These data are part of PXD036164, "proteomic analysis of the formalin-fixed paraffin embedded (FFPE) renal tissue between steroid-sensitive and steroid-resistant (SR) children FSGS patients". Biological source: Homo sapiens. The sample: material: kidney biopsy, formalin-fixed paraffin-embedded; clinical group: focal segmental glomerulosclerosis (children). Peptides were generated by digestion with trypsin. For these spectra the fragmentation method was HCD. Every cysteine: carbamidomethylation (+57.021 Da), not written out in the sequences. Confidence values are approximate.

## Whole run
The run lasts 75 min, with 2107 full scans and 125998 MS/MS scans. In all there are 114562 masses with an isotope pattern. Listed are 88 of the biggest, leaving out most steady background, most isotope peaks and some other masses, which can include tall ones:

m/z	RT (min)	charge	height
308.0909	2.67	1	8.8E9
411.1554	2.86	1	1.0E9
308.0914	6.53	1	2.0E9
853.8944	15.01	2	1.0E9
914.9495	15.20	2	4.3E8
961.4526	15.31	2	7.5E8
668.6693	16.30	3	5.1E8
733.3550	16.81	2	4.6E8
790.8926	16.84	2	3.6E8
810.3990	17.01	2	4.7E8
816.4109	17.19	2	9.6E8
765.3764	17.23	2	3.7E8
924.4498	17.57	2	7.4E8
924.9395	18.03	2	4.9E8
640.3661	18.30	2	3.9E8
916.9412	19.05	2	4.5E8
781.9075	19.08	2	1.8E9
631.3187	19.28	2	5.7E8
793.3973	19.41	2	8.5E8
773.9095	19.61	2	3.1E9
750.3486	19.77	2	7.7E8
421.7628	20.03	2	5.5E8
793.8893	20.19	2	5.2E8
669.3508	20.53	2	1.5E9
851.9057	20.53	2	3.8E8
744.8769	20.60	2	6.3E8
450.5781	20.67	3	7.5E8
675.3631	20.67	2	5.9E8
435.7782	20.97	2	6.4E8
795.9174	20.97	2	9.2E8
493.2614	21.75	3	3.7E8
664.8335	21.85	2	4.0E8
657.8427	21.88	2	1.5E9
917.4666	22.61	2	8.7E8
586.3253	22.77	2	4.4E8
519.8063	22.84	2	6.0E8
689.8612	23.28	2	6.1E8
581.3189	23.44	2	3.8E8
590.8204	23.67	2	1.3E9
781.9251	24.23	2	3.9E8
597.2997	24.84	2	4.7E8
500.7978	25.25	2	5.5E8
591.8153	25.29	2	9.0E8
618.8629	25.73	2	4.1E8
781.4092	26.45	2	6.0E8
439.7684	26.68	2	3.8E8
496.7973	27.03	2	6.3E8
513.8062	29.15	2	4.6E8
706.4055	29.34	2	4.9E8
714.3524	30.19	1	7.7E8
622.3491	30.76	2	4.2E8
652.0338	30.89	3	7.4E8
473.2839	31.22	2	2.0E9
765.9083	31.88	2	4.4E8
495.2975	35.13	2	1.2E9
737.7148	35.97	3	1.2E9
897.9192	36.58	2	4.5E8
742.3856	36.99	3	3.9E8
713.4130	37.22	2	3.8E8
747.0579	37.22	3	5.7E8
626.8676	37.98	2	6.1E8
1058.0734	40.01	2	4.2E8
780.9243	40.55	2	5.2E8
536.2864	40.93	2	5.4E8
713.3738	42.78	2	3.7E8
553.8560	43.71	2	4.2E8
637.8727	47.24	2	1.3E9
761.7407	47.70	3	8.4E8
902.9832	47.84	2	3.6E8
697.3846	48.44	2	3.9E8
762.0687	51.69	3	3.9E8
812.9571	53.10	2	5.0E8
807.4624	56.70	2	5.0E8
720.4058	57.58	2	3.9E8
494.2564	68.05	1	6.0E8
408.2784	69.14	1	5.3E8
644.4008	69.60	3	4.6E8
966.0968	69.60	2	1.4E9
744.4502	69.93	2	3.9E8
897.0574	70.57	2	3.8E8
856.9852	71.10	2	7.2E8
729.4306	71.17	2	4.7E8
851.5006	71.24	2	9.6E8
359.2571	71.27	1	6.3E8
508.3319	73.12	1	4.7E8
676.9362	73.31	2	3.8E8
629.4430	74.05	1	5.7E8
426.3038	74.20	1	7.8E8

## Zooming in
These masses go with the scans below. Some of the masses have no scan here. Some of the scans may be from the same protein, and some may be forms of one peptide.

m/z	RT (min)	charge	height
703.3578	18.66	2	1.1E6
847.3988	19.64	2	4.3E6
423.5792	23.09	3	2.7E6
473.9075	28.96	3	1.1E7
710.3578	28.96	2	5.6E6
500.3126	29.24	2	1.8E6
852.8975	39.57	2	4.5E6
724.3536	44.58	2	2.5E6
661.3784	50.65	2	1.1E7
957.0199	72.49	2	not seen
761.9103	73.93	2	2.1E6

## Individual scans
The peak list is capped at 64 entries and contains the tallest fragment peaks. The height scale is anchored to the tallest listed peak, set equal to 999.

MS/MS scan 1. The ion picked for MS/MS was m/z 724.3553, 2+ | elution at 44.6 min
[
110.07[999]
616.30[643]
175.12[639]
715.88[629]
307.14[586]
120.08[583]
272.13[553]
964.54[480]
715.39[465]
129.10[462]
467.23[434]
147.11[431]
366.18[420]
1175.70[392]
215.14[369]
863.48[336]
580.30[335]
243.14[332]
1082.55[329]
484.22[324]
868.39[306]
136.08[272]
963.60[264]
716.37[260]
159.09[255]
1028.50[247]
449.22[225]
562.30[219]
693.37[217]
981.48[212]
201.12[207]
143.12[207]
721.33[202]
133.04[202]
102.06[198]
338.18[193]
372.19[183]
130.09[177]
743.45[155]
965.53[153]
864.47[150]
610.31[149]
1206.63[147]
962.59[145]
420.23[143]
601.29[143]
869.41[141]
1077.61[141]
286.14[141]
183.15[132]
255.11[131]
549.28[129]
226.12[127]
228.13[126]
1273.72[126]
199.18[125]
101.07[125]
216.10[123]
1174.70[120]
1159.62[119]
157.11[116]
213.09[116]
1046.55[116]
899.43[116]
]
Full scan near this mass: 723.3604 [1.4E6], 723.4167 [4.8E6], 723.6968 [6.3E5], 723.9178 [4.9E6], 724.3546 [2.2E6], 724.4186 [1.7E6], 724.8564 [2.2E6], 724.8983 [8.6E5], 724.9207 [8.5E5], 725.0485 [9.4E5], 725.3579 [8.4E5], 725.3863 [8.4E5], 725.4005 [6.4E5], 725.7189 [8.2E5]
Proposed peptides:
  (+27.99)-SLHTLFGDELCK (prob. 0.75)
  SLHT(+27.99)LFGDELCK (prob. 0.10)
The fragments leave the site open.
Source protein: Albumin (ALB, P02769, Bos taurus), a common contaminant
Fragment ions, assuming the first: 147.11 = y1, 307.14 = y2, 420.23 = y3, 721.33 = y6, 868.39 = y7, 981.48 = y8, 366.18 = b3, 467.23 = b4, 580.30 = b5, 899.43 = b8, 129.10 = y1-H2O, 130.09 = y1-NH3, 601.29 = y10-H2O^2+, 449.22 = b4-H2O, 562.30 = b5-H2O, 201.12 = a2, 338.18 = a3, 102.06 = Imm-E, 110.07 = Imm-H, 120.08 = Imm-F, 133.04 = Imm-C(cam)

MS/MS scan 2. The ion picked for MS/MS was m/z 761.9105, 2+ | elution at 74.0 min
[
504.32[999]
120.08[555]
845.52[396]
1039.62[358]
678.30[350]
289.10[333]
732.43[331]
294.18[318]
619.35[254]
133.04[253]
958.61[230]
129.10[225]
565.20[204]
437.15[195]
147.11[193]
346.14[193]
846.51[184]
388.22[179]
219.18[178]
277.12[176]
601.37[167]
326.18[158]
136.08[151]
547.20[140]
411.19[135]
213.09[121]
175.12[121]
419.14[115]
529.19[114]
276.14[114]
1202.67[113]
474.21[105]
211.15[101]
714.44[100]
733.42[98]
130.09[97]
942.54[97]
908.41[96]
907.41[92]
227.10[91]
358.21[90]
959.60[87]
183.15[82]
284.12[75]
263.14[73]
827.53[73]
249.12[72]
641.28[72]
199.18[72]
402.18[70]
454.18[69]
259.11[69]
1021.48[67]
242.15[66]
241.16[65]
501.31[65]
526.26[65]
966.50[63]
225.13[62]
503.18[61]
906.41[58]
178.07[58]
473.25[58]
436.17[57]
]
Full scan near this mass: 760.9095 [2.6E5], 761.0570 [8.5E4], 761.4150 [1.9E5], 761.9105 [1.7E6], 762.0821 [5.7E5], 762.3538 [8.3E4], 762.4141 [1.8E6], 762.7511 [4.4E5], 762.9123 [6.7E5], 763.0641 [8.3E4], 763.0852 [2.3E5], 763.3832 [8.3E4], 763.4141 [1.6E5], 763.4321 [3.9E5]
Proposed peptides:
  (+27.99)-TFCQLILDPIFK (prob. 0.90)
Source protein: Elongation factor 2 (EEF2, P13639)
Fragment ions: 147.11 = y1, 294.18 = y2, 504.32 = y4, 619.35 = y5, 732.43 = y6, 845.52 = y7, 958.61 = y8, 277.12 = b2, 437.15 = b3, 565.20 = b4, 678.30 = b5, 129.10 = y1-H2O, 130.09 = y1-NH3, 259.11 = b2-H2O, 419.14 = b3-H2O, 547.20 = b4-H2O, 249.12 = a2, 183.15 = int. PI-CO, 211.15 = int. PI, 213.09 = int. DP, 289.10 = int. CQ, 326.18 = int. LDP, 358.21 = int. PIF, 402.18 = int. CQL, 436.17 = int. FCQ, 120.08 = Imm-F, 133.04 = Imm-C(cam)

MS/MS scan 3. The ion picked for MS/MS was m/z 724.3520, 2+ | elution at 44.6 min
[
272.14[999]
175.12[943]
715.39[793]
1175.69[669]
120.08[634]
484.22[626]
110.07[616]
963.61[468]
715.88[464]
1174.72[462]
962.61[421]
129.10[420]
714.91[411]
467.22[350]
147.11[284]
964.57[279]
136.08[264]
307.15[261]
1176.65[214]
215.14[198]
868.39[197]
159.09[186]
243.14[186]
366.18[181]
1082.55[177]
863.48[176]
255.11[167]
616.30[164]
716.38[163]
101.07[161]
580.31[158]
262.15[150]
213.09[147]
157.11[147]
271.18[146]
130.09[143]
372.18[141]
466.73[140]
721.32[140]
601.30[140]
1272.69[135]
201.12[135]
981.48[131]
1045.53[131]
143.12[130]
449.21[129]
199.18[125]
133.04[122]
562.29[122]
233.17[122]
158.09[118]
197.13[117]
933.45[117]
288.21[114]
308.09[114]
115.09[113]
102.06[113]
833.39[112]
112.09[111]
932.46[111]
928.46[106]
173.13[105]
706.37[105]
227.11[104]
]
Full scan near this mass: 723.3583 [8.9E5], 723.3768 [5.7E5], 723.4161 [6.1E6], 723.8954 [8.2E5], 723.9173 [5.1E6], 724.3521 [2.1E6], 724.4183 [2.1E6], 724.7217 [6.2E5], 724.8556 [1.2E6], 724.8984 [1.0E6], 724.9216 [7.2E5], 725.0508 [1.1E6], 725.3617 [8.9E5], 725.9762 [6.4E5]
Proposed peptides:
  (+27.99)-SLHTLFGDELCK (prob. 0.60)
Source protein: Albumin (ALB, P02769, Bos taurus), a common contaminant, if the peptide is right
Fragment ions: 147.11 = y1, 307.15 = y2, 721.32 = y6, 868.39 = y7, 981.48 = y8, 366.18 = b3, 467.22 = b4, 580.31 = b5, 129.10 = y1-H2O, 130.09 = y1-NH3, 449.21 = b4-H2O, 201.12 = a2, 102.06 = Imm-E, 110.07 = Imm-H, 120.08 = Imm-F, 133.04 = Imm-C(cam)

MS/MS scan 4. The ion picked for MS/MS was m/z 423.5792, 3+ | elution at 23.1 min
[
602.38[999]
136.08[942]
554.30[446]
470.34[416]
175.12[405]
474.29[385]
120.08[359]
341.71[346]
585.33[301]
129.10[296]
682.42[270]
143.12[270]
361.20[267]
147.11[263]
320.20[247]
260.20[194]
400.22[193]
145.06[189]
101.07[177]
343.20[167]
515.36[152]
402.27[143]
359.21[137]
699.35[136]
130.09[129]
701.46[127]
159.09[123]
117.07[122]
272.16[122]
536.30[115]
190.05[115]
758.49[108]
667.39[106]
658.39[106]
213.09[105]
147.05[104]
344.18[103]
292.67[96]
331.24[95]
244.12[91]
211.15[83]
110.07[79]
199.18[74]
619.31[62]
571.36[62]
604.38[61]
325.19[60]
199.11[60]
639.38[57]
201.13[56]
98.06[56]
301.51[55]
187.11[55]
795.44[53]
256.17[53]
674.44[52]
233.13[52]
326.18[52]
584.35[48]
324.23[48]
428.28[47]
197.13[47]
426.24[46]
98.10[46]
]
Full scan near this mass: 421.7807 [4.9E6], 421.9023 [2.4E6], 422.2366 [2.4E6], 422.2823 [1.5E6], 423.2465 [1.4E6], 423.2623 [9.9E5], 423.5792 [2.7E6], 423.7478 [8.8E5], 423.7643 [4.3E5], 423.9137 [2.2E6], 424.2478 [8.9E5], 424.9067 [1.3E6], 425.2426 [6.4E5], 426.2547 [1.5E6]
Proposed peptides:
  AGK(+14.02)EPGLQIWR (prob. 0.65)
  AGKE(+14.02)PGLQIWR (prob. 0.25)
The fragments leave the site open.
Source protein: Gelsolin (GSN, P06396)
Fragment ions, assuming the first: 175.12 = y1, 361.20 = y2, 474.29 = y3, 400.22 = b4, 554.30 = b6, 667.39 = b7, 795.44 = b8, 325.19 = b7-H2O^2+, 101.07 = a2, 639.38 = a7, 159.09 = Imm-W

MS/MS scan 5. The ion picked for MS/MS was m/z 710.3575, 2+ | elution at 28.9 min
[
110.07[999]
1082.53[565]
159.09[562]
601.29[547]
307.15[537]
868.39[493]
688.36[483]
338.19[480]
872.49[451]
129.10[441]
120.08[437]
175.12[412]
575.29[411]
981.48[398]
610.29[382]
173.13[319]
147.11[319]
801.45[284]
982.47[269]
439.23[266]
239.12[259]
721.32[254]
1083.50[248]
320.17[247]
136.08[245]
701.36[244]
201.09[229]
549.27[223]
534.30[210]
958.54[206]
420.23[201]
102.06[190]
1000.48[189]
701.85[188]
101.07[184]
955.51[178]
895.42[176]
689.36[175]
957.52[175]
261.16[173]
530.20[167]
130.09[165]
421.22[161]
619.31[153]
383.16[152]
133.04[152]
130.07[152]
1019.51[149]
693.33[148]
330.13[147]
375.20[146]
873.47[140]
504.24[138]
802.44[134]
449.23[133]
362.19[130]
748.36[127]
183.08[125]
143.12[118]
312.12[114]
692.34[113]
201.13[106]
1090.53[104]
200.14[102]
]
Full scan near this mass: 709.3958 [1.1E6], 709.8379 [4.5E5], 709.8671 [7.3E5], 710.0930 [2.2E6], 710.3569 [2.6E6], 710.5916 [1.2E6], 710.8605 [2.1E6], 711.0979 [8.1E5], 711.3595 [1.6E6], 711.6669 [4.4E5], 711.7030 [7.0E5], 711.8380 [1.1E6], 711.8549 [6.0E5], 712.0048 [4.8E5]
Proposed peptides:
  SLHTLFGDELCK (prob. 0.99)
Source protein: Albumin (ALB, P02769, Bos taurus), a common contaminant
Fragment ions: 147.11 = y1, 307.15 = y2, 420.23 = y3, 549.27 = y4, 721.32 = y6, 868.39 = y7, 981.48 = y8, 1082.53 = y9, 610.29 = y10^2+, 201.13 = b2, 338.19 = b3, 439.23 = b4, 1000.48 = b9, 129.10 = y1-H2O, 130.09 = y1-NH3, 601.29 = y10-H2O^2+, 320.17 = b3-H2O, 421.22 = b4-H2O, 534.30 = b5-H2O, 982.47 = b9-H2O, 173.13 = a2, 701.85 = parent-NH3^2+, 239.12 = int. HT, 102.06 = Imm-E, 110.07 = Imm-H, 120.08 = Imm-F, 133.04 = Imm-C(cam)

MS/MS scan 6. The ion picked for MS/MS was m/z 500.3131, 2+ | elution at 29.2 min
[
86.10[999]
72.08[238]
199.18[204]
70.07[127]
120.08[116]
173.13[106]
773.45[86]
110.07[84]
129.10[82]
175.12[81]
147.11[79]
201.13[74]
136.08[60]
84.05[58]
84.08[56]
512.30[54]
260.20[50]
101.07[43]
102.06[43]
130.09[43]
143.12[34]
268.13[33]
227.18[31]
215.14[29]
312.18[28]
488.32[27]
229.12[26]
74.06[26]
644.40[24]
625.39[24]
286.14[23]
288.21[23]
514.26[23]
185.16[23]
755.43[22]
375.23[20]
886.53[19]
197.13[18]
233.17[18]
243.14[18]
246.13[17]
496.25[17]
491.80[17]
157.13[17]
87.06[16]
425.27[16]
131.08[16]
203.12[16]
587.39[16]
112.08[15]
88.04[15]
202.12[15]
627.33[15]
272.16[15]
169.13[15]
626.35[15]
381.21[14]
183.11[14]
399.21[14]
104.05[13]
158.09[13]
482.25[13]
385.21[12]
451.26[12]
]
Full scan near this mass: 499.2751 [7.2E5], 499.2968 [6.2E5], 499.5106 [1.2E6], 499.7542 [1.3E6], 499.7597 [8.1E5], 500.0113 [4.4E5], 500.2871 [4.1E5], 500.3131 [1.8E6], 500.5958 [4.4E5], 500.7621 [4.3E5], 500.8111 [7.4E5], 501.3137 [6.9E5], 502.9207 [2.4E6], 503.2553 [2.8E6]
Proposed peptides:
  LIEK(+27.99)LDIK (prob. 0.90)
Source protein: Elongation factor 2 (EEF2, P13639)
Fragment ions: 147.11 = y1, 260.20 = y2, 375.23 = y3, 488.32 = y4, 644.40 = y5, 773.45 = y6, 886.53 = y7, 227.18 = b2, 512.30 = b4, 625.39 = b5, 129.10 = y1-H2O, 130.09 = y1-NH3, 755.43 = y6-H2O, 199.18 = a2, 491.80 = parent-NH3^2+, 201.13 = int. LD-CO, 229.12 = int. LD, 268.13 = int. EK(+27.99)-H2O, 286.14 = int. EK(+27.99), 514.26 = int. EK(+27.99)LD, 84.05 = Imm-E-H2O, 84.08 = Imm-K-NH3, 86.10 = Imm-L/I, 88.04 = Imm-D, 102.06 = Imm-E

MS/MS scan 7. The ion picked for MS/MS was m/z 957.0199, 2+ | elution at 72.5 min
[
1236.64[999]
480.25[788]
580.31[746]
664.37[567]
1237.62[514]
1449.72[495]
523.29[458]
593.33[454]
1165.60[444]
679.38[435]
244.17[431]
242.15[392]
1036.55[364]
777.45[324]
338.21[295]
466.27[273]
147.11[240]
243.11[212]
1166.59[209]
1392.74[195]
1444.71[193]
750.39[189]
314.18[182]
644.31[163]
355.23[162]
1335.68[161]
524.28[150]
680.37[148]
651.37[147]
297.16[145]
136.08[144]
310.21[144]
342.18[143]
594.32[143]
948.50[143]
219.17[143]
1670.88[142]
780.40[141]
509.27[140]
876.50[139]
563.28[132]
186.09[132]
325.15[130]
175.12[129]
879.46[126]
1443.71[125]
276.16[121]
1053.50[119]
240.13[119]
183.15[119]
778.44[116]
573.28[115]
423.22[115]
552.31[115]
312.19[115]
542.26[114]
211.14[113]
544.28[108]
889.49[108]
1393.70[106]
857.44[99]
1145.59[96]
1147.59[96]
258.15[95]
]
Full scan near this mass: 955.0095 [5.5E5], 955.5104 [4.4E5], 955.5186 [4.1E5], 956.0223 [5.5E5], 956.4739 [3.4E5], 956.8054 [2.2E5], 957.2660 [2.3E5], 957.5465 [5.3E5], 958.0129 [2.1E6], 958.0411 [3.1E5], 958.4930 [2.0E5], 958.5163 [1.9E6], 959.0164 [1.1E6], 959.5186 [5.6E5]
Proposed peptides: no reliable match

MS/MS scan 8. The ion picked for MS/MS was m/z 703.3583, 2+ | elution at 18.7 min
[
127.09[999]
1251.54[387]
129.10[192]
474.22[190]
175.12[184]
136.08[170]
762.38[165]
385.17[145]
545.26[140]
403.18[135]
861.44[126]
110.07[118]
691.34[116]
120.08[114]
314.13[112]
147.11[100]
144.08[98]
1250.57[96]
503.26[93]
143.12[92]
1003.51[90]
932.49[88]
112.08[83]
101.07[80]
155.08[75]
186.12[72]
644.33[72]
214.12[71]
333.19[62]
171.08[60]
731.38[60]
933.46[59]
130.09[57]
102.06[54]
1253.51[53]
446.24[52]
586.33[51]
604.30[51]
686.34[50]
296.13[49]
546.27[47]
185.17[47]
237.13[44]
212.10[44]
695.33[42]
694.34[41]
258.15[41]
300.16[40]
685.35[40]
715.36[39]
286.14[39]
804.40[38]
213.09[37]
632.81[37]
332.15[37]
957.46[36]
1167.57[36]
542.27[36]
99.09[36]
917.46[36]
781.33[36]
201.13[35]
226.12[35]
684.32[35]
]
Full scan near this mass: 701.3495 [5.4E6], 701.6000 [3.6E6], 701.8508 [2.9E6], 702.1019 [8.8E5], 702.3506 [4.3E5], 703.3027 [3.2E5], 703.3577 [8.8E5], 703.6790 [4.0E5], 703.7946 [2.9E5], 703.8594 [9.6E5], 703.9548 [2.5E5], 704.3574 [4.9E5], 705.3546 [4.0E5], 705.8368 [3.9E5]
Proposed peptides:
  (+27.99)-TTTAAAVASTGPSSR (prob. 0.90)
Source protein: Microtubule-associated protein 4 (MAP4, P27816)
Fragment ions: 175.12 = y1, 446.24 = y4, 503.26 = y5, 604.30 = y6, 691.34 = y7, 762.38 = y8, 861.44 = y9, 932.49 = y10, 1003.51 = y11, 332.15 = b3, 403.18 = b4, 474.22 = b5, 545.26 = b6, 644.33 = b7, 715.36 = b8, 213.09 = b2-H2O, 314.13 = b3-H2O, 385.17 = b4-H2O, 102.06 = a1, 694.34 = parent-H2O^2+, 214.12 = int. AAA, 258.15 = int. VAS

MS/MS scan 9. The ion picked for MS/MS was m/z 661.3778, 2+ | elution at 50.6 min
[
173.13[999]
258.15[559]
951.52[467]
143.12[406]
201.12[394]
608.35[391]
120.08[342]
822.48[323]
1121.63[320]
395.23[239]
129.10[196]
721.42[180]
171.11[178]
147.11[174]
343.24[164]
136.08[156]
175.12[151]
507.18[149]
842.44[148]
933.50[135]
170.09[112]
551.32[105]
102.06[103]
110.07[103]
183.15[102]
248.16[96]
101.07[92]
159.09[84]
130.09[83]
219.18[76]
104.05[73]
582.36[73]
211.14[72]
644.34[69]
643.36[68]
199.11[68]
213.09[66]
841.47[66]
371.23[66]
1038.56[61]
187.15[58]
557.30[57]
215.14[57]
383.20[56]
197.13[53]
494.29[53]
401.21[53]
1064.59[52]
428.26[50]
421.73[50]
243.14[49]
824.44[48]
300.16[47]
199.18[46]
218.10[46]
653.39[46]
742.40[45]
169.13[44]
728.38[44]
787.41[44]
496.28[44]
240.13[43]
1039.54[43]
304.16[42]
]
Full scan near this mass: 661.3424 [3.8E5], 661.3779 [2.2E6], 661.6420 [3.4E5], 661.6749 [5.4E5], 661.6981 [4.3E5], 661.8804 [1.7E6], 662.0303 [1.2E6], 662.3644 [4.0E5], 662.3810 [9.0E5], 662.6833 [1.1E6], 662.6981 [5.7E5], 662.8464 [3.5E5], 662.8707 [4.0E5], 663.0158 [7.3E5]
Proposed peptides:
  TIADSLINSFLK (prob. 0.90)
Source protein: Kinesin-like protein KIF14 (KIF14, Q15058)
Fragment ions: 147.11 = y1, 494.29 = y4, 608.35 = y5, 721.42 = y6, 215.14 = b2, 401.21 = b4, 129.10 = y1-H2O, 130.09 = y1-NH3, 197.13 = b2-H2O, 383.20 = b4-H2O, 187.15 = a2, 120.08 = Imm-F

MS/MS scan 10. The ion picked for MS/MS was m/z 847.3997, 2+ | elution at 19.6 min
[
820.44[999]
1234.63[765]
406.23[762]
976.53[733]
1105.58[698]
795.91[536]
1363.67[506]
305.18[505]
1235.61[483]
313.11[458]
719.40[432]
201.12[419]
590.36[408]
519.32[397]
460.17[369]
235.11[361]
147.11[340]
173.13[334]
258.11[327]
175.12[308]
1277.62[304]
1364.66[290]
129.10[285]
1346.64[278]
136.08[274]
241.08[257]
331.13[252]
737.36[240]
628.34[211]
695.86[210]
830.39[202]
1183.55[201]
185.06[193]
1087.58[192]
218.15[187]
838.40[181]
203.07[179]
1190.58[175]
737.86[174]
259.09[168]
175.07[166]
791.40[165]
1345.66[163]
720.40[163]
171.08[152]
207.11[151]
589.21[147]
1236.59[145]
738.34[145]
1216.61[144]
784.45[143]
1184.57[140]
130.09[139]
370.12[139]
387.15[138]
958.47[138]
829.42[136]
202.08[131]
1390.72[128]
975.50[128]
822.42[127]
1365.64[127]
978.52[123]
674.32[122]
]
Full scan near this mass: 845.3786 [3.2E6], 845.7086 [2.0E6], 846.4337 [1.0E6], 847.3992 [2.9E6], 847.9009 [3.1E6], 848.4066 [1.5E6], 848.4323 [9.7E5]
Proposed peptides:
  DSQEEEK(+27.99)TEALTSAK (prob. 0.90)
Source protein: Gelsolin (GSN, P06396)
Fragment ions: 147.11 = y1, 218.15 = y2, 305.18 = y3, 406.23 = y4, 519.32 = y5, 719.40 = y7, 820.44 = y8, 976.53 = y9, 1105.58 = y10, 1234.63 = y11, 1363.67 = y12, 203.07 = b2, 331.13 = b3, 460.17 = b4, 589.21 = b5, 129.10 = y1-H2O, 130.09 = y1-NH3, 201.12 = y2-NH3, 1087.58 = y10-H2O, 1216.61 = y11-H2O, 1345.66 = y12-H2O, 1346.64 = y12-NH3, 737.36 = y13-H2O^2+, 737.86 = y13-NH3^2+, 185.06 = b2-H2O, 313.11 = b3-H2O, 175.07 = a2, 241.08 = int. EE-H2O, 259.09 = int. EE, 387.15 = int. QEE

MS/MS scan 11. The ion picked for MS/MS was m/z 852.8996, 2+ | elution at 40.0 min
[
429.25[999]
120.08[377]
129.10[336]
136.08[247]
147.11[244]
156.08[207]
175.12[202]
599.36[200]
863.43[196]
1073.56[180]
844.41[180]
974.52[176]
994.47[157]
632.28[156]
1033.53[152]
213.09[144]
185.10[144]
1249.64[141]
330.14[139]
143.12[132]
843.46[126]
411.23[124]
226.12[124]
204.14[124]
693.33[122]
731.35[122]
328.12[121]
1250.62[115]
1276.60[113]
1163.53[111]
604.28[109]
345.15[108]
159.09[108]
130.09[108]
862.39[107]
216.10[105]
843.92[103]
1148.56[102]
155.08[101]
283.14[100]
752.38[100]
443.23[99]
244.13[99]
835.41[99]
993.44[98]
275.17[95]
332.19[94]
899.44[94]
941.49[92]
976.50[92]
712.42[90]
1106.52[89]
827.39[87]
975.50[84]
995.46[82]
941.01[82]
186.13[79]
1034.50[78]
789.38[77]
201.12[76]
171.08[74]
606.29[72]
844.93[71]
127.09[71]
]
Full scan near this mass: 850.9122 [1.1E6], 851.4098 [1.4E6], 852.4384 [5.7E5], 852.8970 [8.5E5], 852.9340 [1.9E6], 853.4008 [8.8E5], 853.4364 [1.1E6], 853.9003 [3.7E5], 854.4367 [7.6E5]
Proposed peptides:
  DPDQTDGLGLSYLSSH (prob. 0.99)
Source protein: Gelsolin (GSN, P06396)
Fragment ions: 156.08 = y1, 330.14 = y3, 443.23 = y4, 606.29 = y5, 693.33 = y6, 863.43 = y8, 976.50 = y9, 1033.53 = y10, 1148.56 = y11, 213.09 = b2, 328.12 = b3, 185.10 = a2, 136.08 = Imm-Y

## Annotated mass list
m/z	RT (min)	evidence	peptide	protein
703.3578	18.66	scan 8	(+27.99)-TTTAAAVASTGPSSR	MAP4
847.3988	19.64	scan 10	DSQEEEK(+27.99)TEALTSAK	GSN
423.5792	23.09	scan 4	AGK(+14.02)EPGLQIWR (site uncertain)	GSN
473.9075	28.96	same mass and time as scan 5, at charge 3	SLHTLFGDELCK	ALB of Bos taurus, a contaminant
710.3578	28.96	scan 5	SLHTLFGDELCK	ALB of Bos taurus, a contaminant
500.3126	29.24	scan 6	LIEK(+27.99)LDIK	EEF2
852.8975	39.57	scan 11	DPDQTDGLGLSYLSSH	GSN
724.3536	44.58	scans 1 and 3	(+27.99)-SLHTLFGDELCK (site uncertain)	ALB of Bos taurus, a contaminant
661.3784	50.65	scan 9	TIADSLINSFLK	KIF14
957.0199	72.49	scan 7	unassigned	-
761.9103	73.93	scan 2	(+27.99)-TFCQLILDPIFK	EEF2

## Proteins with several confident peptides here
- Scans 2 and 6: 2 peptides of Elongation factor 2 (EEF2, P13639). These scans cover residues 288-299 and 315-322 of its 858 residues.
- Scans 4, 10 and 11: 3 peptides of Gelsolin (GSN, P06396). These scans cover residues 62-72, 398-413 and 714-728 of its 782 residues.